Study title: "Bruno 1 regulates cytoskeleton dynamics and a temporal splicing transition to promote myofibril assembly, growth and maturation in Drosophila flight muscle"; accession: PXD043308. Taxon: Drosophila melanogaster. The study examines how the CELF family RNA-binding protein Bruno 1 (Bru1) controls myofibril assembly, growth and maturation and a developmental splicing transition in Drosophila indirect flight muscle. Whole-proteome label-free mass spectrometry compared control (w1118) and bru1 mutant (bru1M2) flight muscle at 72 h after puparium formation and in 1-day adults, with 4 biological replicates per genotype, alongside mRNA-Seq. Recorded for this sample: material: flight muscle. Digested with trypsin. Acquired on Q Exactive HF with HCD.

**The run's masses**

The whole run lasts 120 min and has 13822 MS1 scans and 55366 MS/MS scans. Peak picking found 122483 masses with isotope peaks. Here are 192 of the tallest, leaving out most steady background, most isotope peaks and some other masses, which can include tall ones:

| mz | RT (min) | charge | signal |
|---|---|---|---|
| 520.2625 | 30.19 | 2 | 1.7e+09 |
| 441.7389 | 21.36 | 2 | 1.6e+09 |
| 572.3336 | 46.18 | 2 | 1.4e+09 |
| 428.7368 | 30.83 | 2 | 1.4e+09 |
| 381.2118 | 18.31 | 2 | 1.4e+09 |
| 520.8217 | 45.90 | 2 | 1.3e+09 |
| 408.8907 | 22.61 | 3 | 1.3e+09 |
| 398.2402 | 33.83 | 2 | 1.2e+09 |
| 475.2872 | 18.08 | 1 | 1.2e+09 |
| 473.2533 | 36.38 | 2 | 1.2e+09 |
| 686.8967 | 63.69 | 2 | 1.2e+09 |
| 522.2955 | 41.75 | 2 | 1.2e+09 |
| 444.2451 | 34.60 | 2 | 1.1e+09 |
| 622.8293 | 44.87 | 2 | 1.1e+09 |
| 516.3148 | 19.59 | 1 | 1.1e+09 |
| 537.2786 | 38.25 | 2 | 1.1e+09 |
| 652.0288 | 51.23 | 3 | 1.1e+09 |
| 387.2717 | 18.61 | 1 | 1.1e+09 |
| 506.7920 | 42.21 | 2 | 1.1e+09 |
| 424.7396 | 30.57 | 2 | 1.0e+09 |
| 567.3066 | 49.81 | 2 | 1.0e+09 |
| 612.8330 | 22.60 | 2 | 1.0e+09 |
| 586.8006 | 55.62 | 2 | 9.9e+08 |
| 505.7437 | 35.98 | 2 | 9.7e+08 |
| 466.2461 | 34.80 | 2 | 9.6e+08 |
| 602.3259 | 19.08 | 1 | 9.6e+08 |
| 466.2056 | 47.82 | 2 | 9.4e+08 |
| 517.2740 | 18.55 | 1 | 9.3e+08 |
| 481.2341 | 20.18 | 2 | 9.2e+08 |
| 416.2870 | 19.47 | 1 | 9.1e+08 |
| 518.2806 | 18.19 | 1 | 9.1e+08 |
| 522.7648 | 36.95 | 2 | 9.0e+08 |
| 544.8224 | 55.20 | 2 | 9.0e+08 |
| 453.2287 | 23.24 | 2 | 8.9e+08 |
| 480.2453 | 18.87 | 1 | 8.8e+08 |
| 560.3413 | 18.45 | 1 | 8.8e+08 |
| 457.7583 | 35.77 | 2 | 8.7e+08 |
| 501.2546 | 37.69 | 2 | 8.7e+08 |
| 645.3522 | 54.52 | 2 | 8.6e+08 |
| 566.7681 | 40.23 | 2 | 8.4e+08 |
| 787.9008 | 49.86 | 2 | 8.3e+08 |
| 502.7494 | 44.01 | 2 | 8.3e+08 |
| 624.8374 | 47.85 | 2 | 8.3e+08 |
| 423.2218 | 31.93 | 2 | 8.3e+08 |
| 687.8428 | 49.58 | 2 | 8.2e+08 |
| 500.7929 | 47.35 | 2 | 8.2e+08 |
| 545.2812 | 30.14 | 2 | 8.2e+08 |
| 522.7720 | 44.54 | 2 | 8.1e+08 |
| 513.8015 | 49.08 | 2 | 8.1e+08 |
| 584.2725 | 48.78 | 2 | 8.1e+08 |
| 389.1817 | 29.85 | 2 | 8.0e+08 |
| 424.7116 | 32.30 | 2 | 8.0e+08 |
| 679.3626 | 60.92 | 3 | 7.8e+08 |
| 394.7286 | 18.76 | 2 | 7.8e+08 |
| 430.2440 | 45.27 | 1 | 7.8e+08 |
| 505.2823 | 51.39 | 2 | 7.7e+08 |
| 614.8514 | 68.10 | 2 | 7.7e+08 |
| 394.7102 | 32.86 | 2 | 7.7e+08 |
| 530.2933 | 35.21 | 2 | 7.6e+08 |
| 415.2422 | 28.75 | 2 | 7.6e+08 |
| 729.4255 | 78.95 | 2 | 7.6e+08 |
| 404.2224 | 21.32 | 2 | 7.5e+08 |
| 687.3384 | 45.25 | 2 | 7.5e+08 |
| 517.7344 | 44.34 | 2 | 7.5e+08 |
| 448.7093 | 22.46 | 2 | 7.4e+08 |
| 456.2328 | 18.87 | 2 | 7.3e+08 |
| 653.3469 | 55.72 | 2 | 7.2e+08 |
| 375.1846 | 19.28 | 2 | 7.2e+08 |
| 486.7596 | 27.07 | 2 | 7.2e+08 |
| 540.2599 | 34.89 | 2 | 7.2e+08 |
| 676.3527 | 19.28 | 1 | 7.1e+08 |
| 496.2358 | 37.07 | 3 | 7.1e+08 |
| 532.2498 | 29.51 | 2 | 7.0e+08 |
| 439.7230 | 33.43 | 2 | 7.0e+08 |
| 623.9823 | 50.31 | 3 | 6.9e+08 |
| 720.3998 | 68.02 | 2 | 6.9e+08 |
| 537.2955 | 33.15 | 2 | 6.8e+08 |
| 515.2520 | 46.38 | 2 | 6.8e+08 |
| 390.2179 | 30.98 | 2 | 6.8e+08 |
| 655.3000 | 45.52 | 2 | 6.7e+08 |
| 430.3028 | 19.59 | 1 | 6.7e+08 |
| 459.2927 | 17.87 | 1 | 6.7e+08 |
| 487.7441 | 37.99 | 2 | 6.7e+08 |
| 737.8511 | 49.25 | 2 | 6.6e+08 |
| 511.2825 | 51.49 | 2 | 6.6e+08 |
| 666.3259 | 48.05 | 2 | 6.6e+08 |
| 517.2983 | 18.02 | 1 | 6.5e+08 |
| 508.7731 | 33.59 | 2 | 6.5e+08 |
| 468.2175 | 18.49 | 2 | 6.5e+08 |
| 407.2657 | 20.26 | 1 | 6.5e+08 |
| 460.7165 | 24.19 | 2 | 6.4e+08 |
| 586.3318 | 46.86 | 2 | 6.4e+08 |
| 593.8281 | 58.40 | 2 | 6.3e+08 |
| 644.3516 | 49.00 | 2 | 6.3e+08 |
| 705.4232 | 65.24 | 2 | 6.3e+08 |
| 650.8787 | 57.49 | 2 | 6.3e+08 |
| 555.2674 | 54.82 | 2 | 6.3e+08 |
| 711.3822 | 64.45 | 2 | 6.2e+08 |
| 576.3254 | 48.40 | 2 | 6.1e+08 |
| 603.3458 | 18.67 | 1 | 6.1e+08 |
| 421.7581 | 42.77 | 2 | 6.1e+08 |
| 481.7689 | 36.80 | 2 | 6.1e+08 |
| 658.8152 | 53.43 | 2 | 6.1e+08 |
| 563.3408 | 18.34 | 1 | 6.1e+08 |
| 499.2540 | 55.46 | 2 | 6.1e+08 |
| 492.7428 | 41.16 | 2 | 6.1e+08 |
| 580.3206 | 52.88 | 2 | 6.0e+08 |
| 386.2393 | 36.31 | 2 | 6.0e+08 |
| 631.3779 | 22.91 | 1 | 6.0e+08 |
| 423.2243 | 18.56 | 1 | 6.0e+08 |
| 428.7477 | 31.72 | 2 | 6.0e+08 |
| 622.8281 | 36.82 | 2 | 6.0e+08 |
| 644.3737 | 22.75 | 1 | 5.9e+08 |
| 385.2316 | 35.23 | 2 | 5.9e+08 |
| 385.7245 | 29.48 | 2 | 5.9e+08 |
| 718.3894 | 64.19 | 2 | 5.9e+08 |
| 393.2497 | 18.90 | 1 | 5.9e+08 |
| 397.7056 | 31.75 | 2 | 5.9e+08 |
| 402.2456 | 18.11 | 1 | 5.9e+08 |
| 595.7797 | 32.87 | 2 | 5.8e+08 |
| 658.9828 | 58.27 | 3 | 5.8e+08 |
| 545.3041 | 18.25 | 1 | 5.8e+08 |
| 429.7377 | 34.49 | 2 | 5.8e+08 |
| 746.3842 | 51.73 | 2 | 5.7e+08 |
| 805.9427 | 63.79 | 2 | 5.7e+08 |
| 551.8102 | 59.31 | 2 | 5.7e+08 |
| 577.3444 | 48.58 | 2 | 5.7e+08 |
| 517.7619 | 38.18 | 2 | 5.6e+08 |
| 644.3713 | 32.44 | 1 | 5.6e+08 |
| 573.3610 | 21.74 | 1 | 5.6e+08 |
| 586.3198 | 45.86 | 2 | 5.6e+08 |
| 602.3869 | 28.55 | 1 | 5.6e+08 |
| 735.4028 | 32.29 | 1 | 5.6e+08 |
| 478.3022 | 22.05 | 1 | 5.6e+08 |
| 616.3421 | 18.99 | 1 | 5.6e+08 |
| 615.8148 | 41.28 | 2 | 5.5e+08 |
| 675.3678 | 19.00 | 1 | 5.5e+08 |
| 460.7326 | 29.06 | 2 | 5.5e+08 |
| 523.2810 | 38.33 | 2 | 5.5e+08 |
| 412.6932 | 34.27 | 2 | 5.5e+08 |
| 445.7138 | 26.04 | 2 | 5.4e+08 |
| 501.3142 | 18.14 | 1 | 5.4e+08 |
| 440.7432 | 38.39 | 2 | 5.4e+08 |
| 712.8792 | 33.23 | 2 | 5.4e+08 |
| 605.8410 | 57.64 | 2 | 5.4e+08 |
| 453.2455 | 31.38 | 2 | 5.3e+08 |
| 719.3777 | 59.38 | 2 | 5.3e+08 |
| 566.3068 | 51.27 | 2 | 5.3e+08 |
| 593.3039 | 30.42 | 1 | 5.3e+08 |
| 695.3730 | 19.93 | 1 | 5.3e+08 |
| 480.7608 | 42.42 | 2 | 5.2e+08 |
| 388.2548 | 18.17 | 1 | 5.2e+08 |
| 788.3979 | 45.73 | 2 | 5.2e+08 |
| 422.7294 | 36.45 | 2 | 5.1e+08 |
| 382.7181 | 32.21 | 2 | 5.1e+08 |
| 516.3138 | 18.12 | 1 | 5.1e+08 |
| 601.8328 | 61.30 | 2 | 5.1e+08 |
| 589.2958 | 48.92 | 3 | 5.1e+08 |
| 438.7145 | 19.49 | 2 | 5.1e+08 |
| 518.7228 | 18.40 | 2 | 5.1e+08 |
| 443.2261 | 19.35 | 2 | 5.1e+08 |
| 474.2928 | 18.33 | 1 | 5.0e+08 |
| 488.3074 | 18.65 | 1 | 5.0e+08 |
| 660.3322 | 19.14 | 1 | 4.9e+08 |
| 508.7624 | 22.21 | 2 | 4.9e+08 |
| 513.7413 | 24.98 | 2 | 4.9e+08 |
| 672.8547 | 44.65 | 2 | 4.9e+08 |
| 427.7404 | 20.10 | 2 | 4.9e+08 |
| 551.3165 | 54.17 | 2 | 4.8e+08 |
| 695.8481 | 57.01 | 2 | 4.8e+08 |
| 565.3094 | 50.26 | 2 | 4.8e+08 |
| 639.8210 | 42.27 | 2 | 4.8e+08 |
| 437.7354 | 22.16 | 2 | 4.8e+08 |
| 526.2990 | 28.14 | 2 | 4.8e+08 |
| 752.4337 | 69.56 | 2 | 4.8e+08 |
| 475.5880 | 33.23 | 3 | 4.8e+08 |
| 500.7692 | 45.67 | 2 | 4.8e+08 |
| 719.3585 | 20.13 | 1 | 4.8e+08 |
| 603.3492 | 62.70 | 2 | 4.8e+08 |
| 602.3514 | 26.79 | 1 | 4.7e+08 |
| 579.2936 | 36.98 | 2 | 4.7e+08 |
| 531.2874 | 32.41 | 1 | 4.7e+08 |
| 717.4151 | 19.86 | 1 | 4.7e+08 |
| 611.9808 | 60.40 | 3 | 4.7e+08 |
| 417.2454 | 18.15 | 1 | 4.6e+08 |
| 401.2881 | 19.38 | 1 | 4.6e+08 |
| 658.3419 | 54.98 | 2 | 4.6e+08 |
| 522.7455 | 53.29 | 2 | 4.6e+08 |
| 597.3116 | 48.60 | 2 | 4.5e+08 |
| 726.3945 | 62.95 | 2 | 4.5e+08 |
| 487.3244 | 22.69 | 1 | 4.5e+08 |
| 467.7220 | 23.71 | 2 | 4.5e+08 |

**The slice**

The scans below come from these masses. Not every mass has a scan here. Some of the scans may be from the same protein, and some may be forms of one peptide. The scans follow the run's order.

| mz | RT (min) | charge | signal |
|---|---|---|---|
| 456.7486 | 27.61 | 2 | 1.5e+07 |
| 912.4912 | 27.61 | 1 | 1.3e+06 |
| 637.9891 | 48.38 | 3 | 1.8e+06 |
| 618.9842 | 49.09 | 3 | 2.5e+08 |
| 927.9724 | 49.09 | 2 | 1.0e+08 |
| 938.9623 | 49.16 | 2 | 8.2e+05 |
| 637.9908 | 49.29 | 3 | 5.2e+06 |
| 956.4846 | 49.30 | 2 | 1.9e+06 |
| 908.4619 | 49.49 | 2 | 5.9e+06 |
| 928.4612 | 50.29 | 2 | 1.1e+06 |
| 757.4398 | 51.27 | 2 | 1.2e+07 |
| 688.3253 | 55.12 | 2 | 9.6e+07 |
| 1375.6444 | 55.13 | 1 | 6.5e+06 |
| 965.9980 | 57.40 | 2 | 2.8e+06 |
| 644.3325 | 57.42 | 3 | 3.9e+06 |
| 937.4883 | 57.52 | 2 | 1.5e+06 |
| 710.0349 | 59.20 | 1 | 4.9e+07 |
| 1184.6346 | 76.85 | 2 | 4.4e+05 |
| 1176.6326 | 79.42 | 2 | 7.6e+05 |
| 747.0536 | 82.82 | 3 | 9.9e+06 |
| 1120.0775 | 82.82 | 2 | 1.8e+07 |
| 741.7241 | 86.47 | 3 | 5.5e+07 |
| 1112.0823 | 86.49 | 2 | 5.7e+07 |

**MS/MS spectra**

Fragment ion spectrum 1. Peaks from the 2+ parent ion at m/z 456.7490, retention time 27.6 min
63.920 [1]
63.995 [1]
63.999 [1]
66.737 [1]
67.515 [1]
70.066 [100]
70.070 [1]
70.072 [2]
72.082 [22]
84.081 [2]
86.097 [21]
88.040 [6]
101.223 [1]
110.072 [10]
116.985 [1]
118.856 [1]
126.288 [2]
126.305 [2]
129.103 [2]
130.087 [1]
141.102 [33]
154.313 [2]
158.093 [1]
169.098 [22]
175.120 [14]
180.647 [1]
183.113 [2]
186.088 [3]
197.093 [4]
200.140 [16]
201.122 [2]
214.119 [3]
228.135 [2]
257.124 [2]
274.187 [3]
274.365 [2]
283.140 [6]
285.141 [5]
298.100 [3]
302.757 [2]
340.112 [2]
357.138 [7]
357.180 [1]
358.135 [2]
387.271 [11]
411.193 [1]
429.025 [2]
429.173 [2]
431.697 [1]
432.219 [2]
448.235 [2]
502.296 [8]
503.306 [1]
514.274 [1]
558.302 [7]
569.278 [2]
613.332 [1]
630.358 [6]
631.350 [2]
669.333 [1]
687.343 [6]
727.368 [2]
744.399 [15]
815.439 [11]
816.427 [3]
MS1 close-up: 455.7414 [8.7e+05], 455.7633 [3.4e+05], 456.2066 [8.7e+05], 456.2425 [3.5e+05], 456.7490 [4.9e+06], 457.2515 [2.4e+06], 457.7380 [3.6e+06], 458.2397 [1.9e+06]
Top hit: PANQDIVR - almost certain
Annotated peaks:
immonium P	70.07
immonium V	72.08
immonium L/I	86.10
immonium D	88.04
a2	141.10
y1-NH3	158.09
b2	169.10
y1	175.12
int(AN)	186.09
y2	274.19
b3	283.14
int(NQD)	358.14
y3	387.27
b4	411.19
int(ANQD)	429.17
prec-NH3(2+)	448.24
y4	502.30
y5-NH3	613.33
y5	630.36
y6-NH3	727.37
y6	744.40
y7	815.44

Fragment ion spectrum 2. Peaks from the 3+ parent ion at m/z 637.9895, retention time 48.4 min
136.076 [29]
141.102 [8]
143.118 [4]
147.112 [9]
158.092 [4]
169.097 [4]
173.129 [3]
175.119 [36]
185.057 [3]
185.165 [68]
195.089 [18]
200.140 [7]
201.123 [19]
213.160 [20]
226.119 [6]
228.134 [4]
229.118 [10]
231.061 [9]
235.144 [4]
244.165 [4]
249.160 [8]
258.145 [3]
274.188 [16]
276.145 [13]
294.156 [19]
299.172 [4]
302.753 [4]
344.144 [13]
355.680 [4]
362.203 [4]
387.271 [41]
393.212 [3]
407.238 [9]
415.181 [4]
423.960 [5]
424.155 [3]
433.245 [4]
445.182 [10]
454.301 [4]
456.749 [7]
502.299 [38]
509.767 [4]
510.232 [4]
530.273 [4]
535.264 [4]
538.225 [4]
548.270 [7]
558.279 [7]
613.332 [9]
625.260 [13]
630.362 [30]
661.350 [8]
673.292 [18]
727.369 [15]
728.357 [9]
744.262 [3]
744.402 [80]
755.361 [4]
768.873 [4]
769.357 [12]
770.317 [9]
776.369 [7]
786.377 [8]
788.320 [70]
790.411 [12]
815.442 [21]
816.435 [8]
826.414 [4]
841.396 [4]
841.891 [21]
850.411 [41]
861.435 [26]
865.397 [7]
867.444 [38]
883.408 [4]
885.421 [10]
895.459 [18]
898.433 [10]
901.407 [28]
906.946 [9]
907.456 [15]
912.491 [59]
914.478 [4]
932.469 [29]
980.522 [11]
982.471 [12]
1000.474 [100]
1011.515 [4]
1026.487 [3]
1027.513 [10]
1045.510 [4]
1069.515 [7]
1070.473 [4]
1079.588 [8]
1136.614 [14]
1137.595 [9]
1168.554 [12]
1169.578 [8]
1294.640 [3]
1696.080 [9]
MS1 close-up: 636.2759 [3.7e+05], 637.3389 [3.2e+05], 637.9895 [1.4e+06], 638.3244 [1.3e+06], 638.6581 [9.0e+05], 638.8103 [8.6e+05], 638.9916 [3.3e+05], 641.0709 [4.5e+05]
Compared with scan 1, the neutral mass is about 999.46 Da heavier. The peaks in common include that scan's y1, y2, y3, y4, y5, y6 and y7. Moved by the same mass: scan 1's b2 to 1168.55 (b10 here).
Top hit: VLYSH[Carbamidomethyl]LDDPANQDIVR - about even; alternatively VLYSHLD[Carbamidomethyl]DPANQDIVR - less likely
The peaks do not settle the modification site.
Annotated peaks (first sequence):
immonium Y	136.08
int(PA-CO)	141.10
y1-NH3	158.09
int(PA)	169.10
y1	175.12
a2	185.17
int(LD-CO)	201.12
b2	213.16
int(LD)	229.12
int(DD)	231.06
y2	274.19
int(LDD)	344.14
y3	387.27
int(YSH[Carbamidomethyl])	445.18
y8(2+)	456.75
y4	502.30
int(SH[Carbamidomethyl]LD)	510.23
int(H[Carbamidomethyl]LDD)	538.23
y5-NH3	613.33
y5	630.36
y6-NH3	727.37
y6	744.40
y13(2+)	768.87
y7	815.44
y14-H2O(2+)	841.40
y14-NH3(2+)	841.89
y14(2+)	850.41
b7-H2O	867.44
y8-NH3	895.46
y15-NH3(2+)	898.43
y15(2+)	906.95
y8	912.49
b8-H2O	982.47
b8	1000.47
y9	1027.51
b10	1168.55

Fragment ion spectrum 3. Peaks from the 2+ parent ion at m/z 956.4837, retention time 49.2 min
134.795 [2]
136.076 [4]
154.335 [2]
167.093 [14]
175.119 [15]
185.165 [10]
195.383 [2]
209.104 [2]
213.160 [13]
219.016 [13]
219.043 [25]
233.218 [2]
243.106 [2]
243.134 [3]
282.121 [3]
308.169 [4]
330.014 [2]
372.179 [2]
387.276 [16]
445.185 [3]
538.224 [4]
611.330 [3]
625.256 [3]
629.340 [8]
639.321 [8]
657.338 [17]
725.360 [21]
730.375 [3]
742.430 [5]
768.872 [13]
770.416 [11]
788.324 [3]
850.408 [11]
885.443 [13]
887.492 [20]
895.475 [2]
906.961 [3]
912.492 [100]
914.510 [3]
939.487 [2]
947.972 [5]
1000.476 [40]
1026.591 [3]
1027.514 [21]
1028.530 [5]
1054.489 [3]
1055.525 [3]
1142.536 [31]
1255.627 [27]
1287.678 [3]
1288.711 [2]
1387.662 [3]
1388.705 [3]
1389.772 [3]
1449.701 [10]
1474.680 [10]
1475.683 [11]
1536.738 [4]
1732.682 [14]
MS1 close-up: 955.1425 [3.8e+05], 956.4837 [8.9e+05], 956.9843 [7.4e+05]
Top hit: VLYSH[Carbamidomethyl]LDDPANQDIVR - highly likely
Annotated peaks:
immonium Y	136.08
y1	175.12
a2	185.17
b2	213.16
int(SH[Carbamidomethyl])	282.12
int(H[Carbamidomethyl]L)	308.17
y3	387.28
int(YSH[Carbamidomethyl])	445.19
int(H[Carbamidomethyl]LDD)	538.22
a5	629.34
b5-H2O	639.32
b5	657.34
y12(2+)	725.36
a6	742.43
y13(2+)	768.87
b6	770.42
y14(2+)	850.41
b7	885.44
y8-NH3	895.48
y15(2+)	906.96
y8	912.49
prec-NH3(2+)	947.97
b8	1000.48
y9	1027.51
y10	1142.54
y11	1255.63
y12	1449.70
y13	1536.74

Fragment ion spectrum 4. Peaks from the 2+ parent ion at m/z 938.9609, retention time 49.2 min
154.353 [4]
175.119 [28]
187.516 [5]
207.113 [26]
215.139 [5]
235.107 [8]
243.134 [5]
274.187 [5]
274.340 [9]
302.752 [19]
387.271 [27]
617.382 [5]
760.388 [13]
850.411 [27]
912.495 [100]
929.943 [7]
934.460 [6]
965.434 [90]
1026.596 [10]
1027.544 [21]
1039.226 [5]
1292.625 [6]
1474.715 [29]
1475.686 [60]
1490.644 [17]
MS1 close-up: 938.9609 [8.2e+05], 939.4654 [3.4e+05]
Top hit: VLYSHLDDPANQDIVR with a sodium ion in place of a proton (+21.982 Da) (unlocalised) - about even
Annotated peaks:
y1	175.12
y2	274.19
y3	387.27
b7	850.41
y8	912.50
b8	965.43
b13	1490.64

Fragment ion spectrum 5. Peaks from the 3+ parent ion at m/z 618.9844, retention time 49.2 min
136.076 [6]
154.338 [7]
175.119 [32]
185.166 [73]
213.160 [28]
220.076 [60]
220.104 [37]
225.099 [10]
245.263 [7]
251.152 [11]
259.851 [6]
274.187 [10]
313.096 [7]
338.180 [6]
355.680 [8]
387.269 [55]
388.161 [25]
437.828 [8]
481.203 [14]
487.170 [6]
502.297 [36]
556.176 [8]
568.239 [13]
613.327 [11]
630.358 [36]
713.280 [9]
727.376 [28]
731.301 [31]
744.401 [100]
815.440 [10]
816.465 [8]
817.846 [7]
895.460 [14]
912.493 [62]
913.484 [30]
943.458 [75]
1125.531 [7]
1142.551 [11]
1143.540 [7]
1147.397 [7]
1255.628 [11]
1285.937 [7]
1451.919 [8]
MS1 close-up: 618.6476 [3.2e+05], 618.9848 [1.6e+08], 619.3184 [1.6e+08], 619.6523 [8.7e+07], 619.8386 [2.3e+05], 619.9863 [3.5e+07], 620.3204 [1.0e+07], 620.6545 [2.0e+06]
Compared with scan 3, the neutral mass is about 57.02 Da lighter. Recurring here: scan 3's b2, y1, y3, y8, y10 and y11. Moved by the same mass: that scan's b8 to 943.46.
Top hit: VLYSHLDDPANQDIVR - almost certain
Annotated peaks:
immonium Y	136.08
y1	175.12
a2	185.17
b2	213.16
int(SH)	225.10
int(HL)	251.15
y2	274.19
int(SHL)	338.18
y3	387.27
int(YSH)	388.16
int(HLDD)	481.20
y4	502.30
y5-NH3	613.33
y5	630.36
y6-NH3	727.38
y6	744.40
y7	815.44
y8-NH3	895.46
y8	912.49
b8	943.46
y10-NH3	1125.53
y10	1142.55
y11	1255.63

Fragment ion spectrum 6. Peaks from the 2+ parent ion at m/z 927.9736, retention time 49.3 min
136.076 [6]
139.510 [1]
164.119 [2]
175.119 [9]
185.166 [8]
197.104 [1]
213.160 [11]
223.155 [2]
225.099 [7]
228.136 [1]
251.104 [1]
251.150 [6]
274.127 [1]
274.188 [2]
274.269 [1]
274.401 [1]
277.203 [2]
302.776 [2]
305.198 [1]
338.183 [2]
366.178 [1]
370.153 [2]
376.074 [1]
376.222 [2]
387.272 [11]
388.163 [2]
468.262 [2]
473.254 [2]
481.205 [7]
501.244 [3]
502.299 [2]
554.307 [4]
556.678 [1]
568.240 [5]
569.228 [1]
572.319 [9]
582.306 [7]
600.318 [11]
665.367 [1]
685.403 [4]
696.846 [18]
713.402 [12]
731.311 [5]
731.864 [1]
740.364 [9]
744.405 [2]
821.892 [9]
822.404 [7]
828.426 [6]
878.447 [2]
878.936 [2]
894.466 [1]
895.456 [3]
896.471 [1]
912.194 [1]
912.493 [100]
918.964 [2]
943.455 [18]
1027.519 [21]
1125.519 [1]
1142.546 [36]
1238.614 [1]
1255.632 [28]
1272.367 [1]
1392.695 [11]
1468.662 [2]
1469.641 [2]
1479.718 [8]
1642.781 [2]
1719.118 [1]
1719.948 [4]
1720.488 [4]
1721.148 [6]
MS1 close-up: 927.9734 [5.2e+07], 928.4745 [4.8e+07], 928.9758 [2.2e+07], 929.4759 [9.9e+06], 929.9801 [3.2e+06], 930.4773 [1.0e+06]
Same neutral mass as scan 5, at another charge and at about the same time. The peaks in common include scan 5's y1, y2, y3, y4, y6, y8, y10 and y11.
Top hit: VLYSHLDDPANQDIVR - almost certain
Annotated peaks:
immonium Y	136.08
y1	175.12
a2	185.17
int(SH-CO)	197.10
b2	213.16
int(HL-CO)	223.16
int(SH)	225.10
int(YS)	251.10
int(HL)	251.15
y2	274.19
int(SHL)	338.18
int(HLD)	366.18
int(YSH-H2O)	370.15
b3	376.22
y3	387.27
int(YSH)	388.16
int(HLDD)	481.21
int(LYSH)	501.24
y4	502.30
a5	572.32
b5-H2O	582.31
b5	600.32
a6	685.40
y12(2+)	696.85
b6	713.40
y13(2+)	740.36
y6	744.41
y14(2+)	821.89
b7	828.43
y15(2+)	878.45
y8-NH3	895.46
y8	912.49
prec-H2O(2+)	918.96
b8	943.46
y9	1027.52
y10-NH3	1125.52
y10	1142.55
y11-NH3	1238.61
y11	1255.63
y12	1392.70
b13	1468.66
y13	1479.72
y14	1642.78

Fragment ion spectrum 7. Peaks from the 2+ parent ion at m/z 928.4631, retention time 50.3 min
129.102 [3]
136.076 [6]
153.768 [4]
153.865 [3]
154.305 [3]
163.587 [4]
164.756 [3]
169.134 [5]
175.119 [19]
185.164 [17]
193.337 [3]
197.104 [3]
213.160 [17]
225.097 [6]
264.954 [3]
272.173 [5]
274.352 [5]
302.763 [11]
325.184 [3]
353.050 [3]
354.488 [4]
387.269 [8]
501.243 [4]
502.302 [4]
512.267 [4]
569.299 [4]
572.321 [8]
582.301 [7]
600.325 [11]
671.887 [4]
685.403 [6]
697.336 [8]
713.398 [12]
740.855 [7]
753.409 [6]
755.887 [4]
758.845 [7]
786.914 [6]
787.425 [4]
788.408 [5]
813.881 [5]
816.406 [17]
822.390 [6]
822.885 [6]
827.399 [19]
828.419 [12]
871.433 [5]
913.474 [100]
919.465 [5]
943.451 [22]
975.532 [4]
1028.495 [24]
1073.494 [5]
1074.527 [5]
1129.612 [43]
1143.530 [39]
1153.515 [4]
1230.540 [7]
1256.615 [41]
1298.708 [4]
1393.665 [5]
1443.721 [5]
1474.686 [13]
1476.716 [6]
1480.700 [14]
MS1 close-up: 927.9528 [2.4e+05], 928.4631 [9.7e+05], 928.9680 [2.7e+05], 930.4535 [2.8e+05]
Compared with scan 6, this peptide measures about 0.98 Da heavier. The peaks in common include that scan's b2, b5, b6, b7, b8, y1, y3 and y4. Moved by the same mass: scan 6's y8 to 913.47, y9 to 1028.50, y10 to 1143.53, y11 to 1256.62, y12 to 1393.67.
Top hit: VLYSHLDDPANQ[Deamidated]DIVR - more likely than not; alternatively VLYSHLDDPAN[Deamidated]QDIVR - less likely
The peaks do not settle the modification site.
Annotated peaks (first sequence):
immonium Y	136.08
y1	175.12
a2	185.16
int(SH-CO)	197.10
b2	213.16
int(SH)	225.10
y3	387.27
int(LYSH)	501.24
y4	502.30
a5	572.32
b5-H2O	582.30
b5	600.33
a6	685.40
y12(2+)	697.34
b6	713.40
y13(2+)	740.86
y14-NH3(2+)	813.88
y7	816.41
y14(2+)	822.39
y14(2+)+i	822.89
b7	828.42
y8	913.47
prec-H2O(2+)	919.47
b8	943.45
y9	1028.50
y10	1143.53
y11	1256.62
y12	1393.67
y13	1480.70

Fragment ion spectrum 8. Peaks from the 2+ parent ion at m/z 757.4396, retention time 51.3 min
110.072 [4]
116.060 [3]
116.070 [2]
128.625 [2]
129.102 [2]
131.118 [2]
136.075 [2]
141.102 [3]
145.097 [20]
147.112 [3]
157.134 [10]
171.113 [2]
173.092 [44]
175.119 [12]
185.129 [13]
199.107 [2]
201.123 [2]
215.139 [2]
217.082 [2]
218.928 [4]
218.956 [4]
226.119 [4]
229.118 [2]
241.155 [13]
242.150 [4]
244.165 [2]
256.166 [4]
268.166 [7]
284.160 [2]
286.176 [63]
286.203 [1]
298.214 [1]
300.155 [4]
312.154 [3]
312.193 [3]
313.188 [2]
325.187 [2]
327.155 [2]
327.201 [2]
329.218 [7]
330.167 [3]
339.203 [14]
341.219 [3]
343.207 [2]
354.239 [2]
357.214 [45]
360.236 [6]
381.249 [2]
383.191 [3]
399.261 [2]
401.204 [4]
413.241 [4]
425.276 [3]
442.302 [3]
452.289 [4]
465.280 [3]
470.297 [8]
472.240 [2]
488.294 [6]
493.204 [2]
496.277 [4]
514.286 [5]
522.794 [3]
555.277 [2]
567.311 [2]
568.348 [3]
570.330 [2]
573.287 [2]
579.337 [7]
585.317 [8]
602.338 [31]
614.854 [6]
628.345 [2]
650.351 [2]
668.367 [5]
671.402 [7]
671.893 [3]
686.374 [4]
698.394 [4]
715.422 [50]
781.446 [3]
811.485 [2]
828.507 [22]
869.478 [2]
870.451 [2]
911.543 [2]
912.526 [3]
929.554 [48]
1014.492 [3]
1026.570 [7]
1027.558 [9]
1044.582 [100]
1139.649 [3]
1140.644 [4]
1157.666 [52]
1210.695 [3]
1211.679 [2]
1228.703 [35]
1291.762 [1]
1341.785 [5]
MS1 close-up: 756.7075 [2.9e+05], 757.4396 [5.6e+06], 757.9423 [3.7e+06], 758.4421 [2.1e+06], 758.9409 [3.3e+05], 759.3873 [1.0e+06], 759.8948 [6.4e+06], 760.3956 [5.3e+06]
Top hit: no confident match

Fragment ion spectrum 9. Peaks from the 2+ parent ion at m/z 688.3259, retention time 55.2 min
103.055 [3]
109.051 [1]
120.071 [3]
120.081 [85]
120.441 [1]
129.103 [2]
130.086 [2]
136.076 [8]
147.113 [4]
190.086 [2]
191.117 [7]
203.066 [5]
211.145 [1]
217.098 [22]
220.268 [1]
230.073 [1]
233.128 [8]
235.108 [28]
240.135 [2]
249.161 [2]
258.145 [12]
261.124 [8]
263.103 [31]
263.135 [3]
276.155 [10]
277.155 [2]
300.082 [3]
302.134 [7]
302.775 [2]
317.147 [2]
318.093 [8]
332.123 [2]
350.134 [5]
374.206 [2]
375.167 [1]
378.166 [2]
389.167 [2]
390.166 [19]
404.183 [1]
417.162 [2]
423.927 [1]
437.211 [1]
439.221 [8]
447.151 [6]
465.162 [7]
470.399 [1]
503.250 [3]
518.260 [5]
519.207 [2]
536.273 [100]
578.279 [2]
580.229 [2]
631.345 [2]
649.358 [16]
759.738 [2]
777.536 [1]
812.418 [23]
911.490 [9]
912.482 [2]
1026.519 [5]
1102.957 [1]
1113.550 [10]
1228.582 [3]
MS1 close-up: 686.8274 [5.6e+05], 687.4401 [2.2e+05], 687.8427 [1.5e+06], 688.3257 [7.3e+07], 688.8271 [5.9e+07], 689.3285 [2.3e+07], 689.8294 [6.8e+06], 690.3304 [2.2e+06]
Top hit: FDSDVYLPYEK - almost certain
Annotated peaks:
immonium F	120.08
y1-H2O	129.10
y1-NH3	130.09
immonium Y	136.08
y1	147.11
int(DS)	203.07
int(LP)	211.15
int(PY-CO)	233.13
a2	235.11
int(YL-CO)	249.16
y2-H2O	258.15
int(PY)	261.12
b2	263.10
y2	276.16
int(YL)	277.16
int(DSD-H2O)	300.08
int(SDV)	302.13
int(DSD)	318.09
b3-H2O	332.12
b3	350.13
int(YLP)	374.21
int(DVY)	378.17
int(PYE)	390.17
int(DSDV)	417.16
y3	439.22
b4-H2O	447.15
b4	465.16
int(LPYE)	503.25
y4-H2O	518.26
y4	536.27
y5-H2O	631.35
y5	649.36
y6	812.42
y7	911.49
y8	1026.52
y9	1113.55
y10	1228.58

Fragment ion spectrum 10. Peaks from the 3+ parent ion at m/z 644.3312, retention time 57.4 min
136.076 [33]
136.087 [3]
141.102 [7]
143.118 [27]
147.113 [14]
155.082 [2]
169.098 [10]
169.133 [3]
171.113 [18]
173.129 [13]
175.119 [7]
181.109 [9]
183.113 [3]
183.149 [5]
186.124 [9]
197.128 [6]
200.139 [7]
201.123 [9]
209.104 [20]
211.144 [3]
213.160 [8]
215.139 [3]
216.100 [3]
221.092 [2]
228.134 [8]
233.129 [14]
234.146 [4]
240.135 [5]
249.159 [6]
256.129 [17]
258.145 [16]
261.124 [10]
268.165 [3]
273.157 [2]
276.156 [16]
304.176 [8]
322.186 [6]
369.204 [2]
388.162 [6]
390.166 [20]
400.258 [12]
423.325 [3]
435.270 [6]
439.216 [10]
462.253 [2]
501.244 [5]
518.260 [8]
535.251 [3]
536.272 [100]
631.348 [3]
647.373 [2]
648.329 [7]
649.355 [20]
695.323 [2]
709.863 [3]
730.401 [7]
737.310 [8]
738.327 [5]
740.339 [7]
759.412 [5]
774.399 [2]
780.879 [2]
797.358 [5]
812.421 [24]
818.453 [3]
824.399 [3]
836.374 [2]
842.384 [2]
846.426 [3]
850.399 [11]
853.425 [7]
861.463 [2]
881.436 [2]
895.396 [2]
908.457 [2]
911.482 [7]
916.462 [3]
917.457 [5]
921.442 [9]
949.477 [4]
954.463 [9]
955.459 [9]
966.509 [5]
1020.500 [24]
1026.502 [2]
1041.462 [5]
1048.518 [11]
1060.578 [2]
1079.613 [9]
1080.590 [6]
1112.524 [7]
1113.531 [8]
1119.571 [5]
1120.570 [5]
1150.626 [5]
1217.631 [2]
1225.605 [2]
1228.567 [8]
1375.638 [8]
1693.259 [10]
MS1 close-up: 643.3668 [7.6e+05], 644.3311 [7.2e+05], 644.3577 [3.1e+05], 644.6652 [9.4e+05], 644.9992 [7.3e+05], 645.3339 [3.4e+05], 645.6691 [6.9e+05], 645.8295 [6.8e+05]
Compared with scan 9, the neutral mass is about 555.33 Da heavier. The peaks in common include that scan's y3, y4, y5, y6, y7, y8, y9 and y10. Shifted by that mass: that scan's b2 to 818.45 (b7 here), b4 to 1020.50 (b9 here).
Top hit: VALSK[Carbamidomethyl]FDSDVYLPYEK - highly likely
Annotated peaks:
immonium Y	136.08
a2	143.12
y1	147.11
b2	171.11
int(LS-CO)	173.13
int(LS-H2O)	183.11
int(LP-CO)	183.15
int(LS)	201.12
int(LP)	211.14
int(PY-CO)	233.13
y2-H2O	258.15
int(PY)	261.12
int(SK[Carbamidomethyl])	273.16
y2	276.16
int(PYE)	390.17
y3	439.22
y4-H2O	518.26
int(SK[Carbamidomethyl]FD)	535.25
y4	536.27
y5-H2O	631.35
y5	649.36
y12(2+)	780.88
y6	812.42
b7	818.45
y13(2+)	824.40
y7	911.48
y15(2+)	916.46
b9	1020.50
y8	1026.50
y9	1113.53
b10	1119.57
b10+i	1120.57
y10	1228.57
y11	1375.64

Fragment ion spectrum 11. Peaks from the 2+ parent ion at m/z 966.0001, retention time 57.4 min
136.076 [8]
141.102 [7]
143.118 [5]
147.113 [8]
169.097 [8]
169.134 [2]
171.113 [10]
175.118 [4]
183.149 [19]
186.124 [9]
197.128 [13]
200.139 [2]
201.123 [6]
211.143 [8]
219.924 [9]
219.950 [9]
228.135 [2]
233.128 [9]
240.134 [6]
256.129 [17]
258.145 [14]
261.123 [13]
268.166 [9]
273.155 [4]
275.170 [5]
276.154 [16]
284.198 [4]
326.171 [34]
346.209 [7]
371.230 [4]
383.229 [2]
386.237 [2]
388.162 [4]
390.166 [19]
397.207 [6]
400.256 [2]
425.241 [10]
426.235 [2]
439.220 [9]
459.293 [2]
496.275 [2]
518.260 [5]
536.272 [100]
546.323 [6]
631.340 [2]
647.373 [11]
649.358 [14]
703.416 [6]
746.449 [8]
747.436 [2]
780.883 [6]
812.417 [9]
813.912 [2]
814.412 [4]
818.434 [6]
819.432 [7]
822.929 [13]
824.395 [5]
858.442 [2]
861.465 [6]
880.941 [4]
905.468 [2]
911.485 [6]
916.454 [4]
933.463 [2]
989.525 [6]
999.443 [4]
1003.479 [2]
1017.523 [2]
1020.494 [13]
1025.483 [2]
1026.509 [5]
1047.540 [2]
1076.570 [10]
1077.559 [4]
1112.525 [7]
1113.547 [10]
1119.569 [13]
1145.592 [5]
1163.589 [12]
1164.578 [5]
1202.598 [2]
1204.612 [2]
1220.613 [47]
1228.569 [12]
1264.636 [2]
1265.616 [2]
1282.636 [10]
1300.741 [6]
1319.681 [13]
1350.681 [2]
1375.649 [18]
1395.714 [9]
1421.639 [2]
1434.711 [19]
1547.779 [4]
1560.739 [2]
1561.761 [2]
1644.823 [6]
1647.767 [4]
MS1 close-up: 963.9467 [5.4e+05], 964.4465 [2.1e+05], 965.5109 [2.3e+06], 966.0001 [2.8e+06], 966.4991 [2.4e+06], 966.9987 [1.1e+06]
Same neutral mass as scan 10, at another charge and at about the same time. Recurring here: that scan's y7, y8, y9, y10, y11, y12(2+), y13(2+) and y15(2+).
Top hit: VALSK[Carbamidomethyl]FDSDVYLPYEK - highly likely
Annotated peaks:
immonium Y	136.08
a2	143.12
y1	147.11
b2	171.11
int(LP-CO)	183.15
int(LS)	201.12
int(LP)	211.14
int(PY-CO)	233.13
y2-H2O	258.15
int(PY)	261.12
int(SK[Carbamidomethyl])	273.16
y2	276.15
b3	284.20
b4	371.23
int(LSK[Carbamidomethyl])	386.24
int(PYE)	390.17
y3	439.22
y4-H2O	518.26
y4	536.27
y5-H2O	631.34
y5	649.36
b6	703.42
y12(2+)	780.88
y6	812.42
b7	818.43
y13(2+)	824.40
y14(2+)	880.94
b8	905.47
y7	911.49
y15(2+)	916.45
b9-NH3	1003.48
b9	1020.49
y8	1026.51
y9	1113.55
b10	1119.57
y10	1228.57
b11-H2O	1264.64
b11-NH3	1265.62
b11	1282.64
y11	1375.65
b12	1395.71
y12	1560.74
y13	1647.77

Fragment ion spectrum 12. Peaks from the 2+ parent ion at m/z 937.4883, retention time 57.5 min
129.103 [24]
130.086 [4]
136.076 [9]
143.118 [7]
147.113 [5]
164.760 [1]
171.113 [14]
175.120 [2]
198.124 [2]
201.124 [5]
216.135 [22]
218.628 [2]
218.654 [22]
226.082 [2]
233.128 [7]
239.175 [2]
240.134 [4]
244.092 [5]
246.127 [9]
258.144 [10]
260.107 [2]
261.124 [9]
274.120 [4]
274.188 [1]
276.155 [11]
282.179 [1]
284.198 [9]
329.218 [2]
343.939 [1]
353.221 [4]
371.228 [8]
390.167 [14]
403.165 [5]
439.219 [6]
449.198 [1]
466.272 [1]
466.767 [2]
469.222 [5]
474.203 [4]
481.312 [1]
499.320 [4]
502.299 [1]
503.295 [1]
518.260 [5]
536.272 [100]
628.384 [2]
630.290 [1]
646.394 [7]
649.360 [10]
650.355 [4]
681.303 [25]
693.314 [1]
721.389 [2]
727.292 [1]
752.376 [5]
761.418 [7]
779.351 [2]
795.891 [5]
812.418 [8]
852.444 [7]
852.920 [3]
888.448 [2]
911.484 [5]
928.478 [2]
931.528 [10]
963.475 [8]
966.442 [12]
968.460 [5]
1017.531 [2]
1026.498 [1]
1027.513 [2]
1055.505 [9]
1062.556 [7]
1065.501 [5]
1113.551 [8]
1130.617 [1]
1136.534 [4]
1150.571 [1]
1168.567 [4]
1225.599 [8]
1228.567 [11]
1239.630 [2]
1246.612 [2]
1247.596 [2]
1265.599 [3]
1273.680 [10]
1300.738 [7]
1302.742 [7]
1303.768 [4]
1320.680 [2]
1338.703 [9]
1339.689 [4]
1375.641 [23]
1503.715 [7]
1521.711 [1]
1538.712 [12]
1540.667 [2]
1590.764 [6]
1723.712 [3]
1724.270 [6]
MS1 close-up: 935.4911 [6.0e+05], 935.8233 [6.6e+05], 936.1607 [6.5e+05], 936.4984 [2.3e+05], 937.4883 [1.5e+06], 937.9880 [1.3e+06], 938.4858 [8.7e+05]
Against scan 10, this peptide measures about 57.01 Da lighter. The peaks in common include that scan's y4, y5, y6, y7, y8, y9, y10 and y11. Moved by the same mass, divided by the ion's charge: scan 10's b9 to 963.48, b10 to 1062.56, y12(2+) to 752.38, y13(2+) to 795.89.
Top hit: VALSKFDSDVYLPYEK - almost certain
Annotated peaks:
y1-H2O	129.10
y1-NH3	130.09
immonium Y	136.08
a2	143.12
y1	147.11
b2	171.11
int(SK-H2O)	198.12
int(LS)	201.12
int(SK)	216.14
int(PY-CO)	233.13
y2-H2O	258.14
int(PY)	261.12
y2	276.16
b3	284.20
int(LSK)	329.22
b4-H2O	353.22
b4	371.23
int(PYE)	390.17
y3	439.22
b5-H2O	481.31
b5	499.32
y4-H2O	518.26
y4	536.27
b6-H2O	628.38
b6	646.39
y5	649.36
y12(2+)	752.38
b7	761.42
y13(2+)	795.89
y6	812.42
y14(2+)	852.44
y7	911.48
prec-H2O(2+)	928.48
b9	963.48
y8	1026.50
b10	1062.56
y9	1113.55
b11	1225.60
y10	1228.57
b12-H2O	1320.68
b12	1338.70
y11	1375.64
y12	1503.72
y13	1590.76

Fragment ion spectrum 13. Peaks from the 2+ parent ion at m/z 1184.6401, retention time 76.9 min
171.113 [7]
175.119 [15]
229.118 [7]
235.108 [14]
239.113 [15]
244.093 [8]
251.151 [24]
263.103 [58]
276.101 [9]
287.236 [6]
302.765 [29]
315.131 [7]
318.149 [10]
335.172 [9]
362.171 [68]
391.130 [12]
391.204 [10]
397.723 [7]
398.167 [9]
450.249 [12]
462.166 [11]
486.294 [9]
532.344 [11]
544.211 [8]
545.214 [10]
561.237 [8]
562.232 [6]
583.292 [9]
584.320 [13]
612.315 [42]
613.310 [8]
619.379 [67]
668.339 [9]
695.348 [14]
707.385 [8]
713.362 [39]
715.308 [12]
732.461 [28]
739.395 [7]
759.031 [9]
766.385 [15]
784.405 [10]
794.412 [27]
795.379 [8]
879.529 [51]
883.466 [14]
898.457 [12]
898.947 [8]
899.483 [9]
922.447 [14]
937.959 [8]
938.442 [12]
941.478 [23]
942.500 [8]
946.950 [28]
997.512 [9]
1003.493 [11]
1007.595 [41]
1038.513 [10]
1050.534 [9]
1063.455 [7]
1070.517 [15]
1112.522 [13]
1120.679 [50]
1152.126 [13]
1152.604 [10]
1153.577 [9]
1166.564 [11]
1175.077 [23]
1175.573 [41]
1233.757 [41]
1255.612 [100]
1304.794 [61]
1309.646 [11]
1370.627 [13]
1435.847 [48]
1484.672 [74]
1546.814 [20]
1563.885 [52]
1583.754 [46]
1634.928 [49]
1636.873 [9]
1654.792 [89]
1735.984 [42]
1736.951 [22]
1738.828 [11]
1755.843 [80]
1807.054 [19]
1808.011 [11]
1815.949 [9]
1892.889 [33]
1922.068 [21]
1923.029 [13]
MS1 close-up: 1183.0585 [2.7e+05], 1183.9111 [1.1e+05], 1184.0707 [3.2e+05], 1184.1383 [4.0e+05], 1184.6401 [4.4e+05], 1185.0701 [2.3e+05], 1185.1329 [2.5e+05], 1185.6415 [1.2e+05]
Top hit: VAM[Oxidation]QDATAQMALLQFISSGLKK at M+1 - highly likely
Annotated peaks:
b2	171.11
int(QDA)	315.13
b3	318.15
int(M[Oxidation]QD)	391.13
int(AM[Oxidation]QD)	462.17
y5	532.34
b5-NH3	544.21
b5-NH3+i	545.21
b5	561.24
y6	619.38
b7-H2O	715.31
y7	732.46
y8	879.53
y9	1007.60
b10	1063.46
y10	1120.68
prec-CH4SO(2+)	1152.13
y11	1233.76
y12	1304.79
y13	1435.85
y14	1563.89
y15	1634.93
y16	1735.98
y18	1922.07

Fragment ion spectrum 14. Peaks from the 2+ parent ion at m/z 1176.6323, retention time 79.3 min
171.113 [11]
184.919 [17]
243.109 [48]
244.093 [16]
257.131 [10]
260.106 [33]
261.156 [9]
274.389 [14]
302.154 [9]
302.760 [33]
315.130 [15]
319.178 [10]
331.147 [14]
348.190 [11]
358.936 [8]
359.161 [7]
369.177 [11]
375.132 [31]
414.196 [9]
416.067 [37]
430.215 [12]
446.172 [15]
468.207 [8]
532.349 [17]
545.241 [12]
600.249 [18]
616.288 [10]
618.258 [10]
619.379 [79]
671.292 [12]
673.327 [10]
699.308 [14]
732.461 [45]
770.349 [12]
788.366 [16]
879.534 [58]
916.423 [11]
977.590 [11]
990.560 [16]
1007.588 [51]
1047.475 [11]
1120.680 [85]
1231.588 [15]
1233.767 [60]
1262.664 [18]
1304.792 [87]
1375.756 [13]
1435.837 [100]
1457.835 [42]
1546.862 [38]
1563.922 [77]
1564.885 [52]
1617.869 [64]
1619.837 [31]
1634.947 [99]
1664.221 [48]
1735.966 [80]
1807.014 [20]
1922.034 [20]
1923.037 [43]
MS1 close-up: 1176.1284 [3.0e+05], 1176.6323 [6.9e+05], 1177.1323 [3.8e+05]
Top hit: VAMQDATAQMALLQFISSGLKK at M+1 - almost certain
Annotated peaks:
b2	171.11
int(QD)	244.09
int(MQ)	260.11
b3	302.15
int(QDA)	315.13
int(AMQ)	331.15
int(FIS)	348.19
int(MQD)	375.13
b4	430.22
int(AMQD)	446.17
y5	532.35
b5	545.24
b6	616.29
y6	619.38
b7-H2O	699.31
y7	732.46
b8-H2O	770.35
b8	788.37
y8	879.53
b9	916.42
y9-NH3	990.56
y9	1007.59
b10	1047.48
y10	1120.68
b12	1231.59
y11	1233.77
y12	1304.79
y13	1435.84
y14-NH3	1546.86
y14	1563.92
y15	1634.95
y16	1735.97
y17	1807.01
y18	1922.03
y18+i	1923.04

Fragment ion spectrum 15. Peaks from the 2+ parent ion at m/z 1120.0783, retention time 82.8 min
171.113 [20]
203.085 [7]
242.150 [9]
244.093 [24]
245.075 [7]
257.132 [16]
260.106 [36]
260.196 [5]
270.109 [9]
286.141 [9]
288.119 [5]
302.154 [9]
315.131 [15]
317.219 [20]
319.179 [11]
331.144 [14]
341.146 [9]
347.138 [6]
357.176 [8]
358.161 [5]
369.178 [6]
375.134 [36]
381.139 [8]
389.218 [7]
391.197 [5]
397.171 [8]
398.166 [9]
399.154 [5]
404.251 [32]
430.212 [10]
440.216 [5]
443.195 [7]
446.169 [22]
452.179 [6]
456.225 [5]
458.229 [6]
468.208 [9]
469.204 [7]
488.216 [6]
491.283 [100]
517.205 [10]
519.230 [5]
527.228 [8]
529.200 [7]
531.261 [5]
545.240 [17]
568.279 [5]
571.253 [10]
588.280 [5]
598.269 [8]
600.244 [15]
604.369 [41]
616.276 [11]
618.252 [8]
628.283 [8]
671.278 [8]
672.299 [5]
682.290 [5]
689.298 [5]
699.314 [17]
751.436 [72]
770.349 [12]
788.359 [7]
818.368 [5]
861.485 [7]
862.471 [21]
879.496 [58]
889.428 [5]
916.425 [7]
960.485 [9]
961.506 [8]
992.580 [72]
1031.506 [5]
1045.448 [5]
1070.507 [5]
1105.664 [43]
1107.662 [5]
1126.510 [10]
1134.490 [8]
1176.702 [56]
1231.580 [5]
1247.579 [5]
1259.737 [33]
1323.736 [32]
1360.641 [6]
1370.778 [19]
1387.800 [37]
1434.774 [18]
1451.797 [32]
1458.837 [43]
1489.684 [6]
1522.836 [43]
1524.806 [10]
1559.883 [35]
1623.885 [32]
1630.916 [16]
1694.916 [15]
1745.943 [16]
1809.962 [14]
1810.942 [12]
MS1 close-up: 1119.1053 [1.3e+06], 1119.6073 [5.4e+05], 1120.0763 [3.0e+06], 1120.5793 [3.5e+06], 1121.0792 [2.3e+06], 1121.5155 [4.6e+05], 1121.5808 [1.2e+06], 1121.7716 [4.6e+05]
Top hit: VAMQDATAQM[Oxidation]ALLQFISSGLK - almost certain
Annotated peaks:
b2	171.11
int(AM)	203.09
int(LQ)	242.15
int(QD)	244.09
int(MQ)	260.11
y2	260.20
int(DAT-H2O)	270.11
int(DAT)	288.12
b3	302.15
int(QDA)	315.13
y3	317.22
int(AMQ)	331.14
int(AQM[Oxidation])	347.14
int(MQD)	375.13
int(LQF)	389.22
y4	404.25
b4	430.21
int(AMQD)	446.17
y5	491.28
b5-H2O	527.23
b5	545.24
a6	588.28
b6-H2O	598.27
y6	604.37
b6	616.28
b7-H2O	699.31
y7	751.44
b8-H2O	770.35
b8	788.36
y8-H2O	861.49
y8-NH3	862.47
y8	879.50
b9	916.43
y9	992.58
b10-H2O	1045.45
y10	1105.66
b11	1134.49
y11	1176.70
b12	1247.58
y12-CH4SO	1259.74
y12	1323.74
y13-CH4SO	1387.80
y13-NH3	1434.77
y13	1451.80
y14-CH4SO	1458.84
y14	1522.84
y15-CH4SO	1559.88
y15	1623.89
y16-CH4SO	1630.92
y16	1694.92
y17-CH4SO	1745.94

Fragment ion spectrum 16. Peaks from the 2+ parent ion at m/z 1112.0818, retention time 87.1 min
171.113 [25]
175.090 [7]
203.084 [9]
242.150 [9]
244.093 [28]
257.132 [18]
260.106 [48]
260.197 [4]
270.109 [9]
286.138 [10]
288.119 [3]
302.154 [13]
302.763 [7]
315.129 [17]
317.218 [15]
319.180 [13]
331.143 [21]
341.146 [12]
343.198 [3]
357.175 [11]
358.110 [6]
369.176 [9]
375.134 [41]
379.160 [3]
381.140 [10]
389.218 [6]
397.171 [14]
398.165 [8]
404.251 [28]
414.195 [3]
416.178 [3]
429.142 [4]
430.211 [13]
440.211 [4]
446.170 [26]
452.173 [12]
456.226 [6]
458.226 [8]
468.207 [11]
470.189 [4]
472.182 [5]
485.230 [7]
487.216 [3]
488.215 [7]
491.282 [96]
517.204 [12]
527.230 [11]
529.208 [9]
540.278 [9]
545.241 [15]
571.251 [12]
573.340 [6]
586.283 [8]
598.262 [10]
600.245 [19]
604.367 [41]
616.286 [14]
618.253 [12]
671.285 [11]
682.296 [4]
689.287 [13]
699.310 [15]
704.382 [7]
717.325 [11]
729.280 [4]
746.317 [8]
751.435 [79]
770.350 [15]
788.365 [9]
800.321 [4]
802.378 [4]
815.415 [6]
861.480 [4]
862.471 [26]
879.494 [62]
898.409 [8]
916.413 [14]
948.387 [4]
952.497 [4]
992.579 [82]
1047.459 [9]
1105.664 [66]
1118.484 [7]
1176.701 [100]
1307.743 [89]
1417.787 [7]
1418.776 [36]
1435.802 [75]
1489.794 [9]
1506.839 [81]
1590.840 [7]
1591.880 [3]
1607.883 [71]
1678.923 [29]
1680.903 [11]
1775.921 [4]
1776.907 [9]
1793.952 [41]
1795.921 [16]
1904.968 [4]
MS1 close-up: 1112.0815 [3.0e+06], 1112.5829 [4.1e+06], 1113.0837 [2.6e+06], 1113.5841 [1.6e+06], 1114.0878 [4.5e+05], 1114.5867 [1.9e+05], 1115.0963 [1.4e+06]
Against scan 15, the neutral mass is about 15.99 Da lighter. Shared peaks include that scan's y4, y5, y6, y7, y8, y9, y10 and y11. Moved by the same mass: that scan's y12 to 1307.74, y13 to 1435.80, y14 to 1506.84, y15 to 1607.88, y16 to 1678.92.
Top hit: VAMQDATAQMALLQFISSGLK - almost certain
Annotated peaks:
b2	171.11
int(AM-CO)	175.09
int(AM)	203.08
int(LQ)	242.15
int(QD)	244.09
int(MQ)	260.11
y2	260.20
int(DAT-H2O)	270.11
int(DAT)	288.12
b3	302.15
int(QDA)	315.13
y3	317.22
int(AMQ)	331.14
int(MQD)	375.13
int(LQF)	389.22
y4	404.25
int(QDAT)	416.18
b4	430.21
int(AMQD)	446.17
y5	491.28
b5-H2O	527.23
b5	545.24
b6-H2O	598.26
y6	604.37
b7-H2O	699.31
b7	717.33
y7	751.44
b8-H2O	770.35
b8	788.37
y8-H2O	861.48
y8-NH3	862.47
y8	879.49
b9-H2O	898.41
b9	916.41
y18-H2O(2+)	952.50
y9	992.58
b10	1047.46
y10	1105.66
y11	1176.70
y12	1307.74
y13-H2O	1417.79
y13-NH3	1418.78
y13	1435.80
y14	1506.84
y15	1607.88
y16	1678.92
y17-H2O	1775.92
y17-NH3	1776.91
y17	1793.95
y18-NH3	1904.97

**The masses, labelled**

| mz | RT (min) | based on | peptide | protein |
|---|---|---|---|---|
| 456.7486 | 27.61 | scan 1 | PANQDIVR | mAcon1 |
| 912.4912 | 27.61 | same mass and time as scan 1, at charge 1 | PANQDIVR | mAcon1 |
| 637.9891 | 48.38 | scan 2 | VLYSH[Carbamidomethyl]LDDPANQDIVR (uncertain) | mAcon1, if the peptide is right |
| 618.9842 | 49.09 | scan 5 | VLYSHLDDPANQDIVR | mAcon1 |
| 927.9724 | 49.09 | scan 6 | VLYSHLDDPANQDIVR | mAcon1 |
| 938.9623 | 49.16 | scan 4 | VLYSHLDDPANQDIVR + a sodium ion in place of a proton (+21.982 Da) (site open) (only a guess) | mAcon1, if the peptide is right |
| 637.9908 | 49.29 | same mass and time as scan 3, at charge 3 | VLYSH[Carbamidomethyl]LDDPANQDIVR | mAcon1 |
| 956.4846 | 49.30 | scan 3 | VLYSH[Carbamidomethyl]LDDPANQDIVR | mAcon1 |
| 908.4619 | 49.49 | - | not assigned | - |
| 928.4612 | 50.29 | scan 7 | VLYSHLDDPANQ[Deamidated]DIVR (site uncertain) | mAcon1 |
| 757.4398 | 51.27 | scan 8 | not assigned | - |
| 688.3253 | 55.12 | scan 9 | FDSDVYLPYEK | mAcon1 |
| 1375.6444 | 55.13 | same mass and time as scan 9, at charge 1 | FDSDVYLPYEK | mAcon1 |
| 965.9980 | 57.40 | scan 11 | VALSK[Carbamidomethyl]FDSDVYLPYEK | mAcon1 |
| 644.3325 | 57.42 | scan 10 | VALSK[Carbamidomethyl]FDSDVYLPYEK | mAcon1 |
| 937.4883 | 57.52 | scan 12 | VALSKFDSDVYLPYEK | mAcon1 |
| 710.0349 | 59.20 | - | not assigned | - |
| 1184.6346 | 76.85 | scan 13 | VAM[Oxidation]QDATAQMALLQFISSGLKK at M+1 | mAcon1 |
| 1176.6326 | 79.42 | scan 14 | VAMQDATAQMALLQFISSGLKK at M+1 | mAcon1 |
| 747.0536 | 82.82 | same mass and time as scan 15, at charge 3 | VAMQDATAQM[Oxidation]ALLQFISSGLK | mAcon1 |
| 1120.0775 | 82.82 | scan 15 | VAMQDATAQM[Oxidation]ALLQFISSGLK | mAcon1 |
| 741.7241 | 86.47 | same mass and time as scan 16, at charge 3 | VAMQDATAQMALLQFISSGLK | mAcon1 |
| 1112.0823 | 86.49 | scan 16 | VAMQDATAQMALLQFISSGLK | mAcon1 |

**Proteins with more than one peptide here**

- Scans 1, 3, 5, 6, 7, 9, 10, 11, 12, 13, 14, 15 and 16: 6 peptides of Aconitate hydratase, mitochondrial (mAcon1, Q9VIE8). These scans cover residues 39-54, 76-91 and 103-124 of its 787 residues. Scans 2 and 4 may belong here too.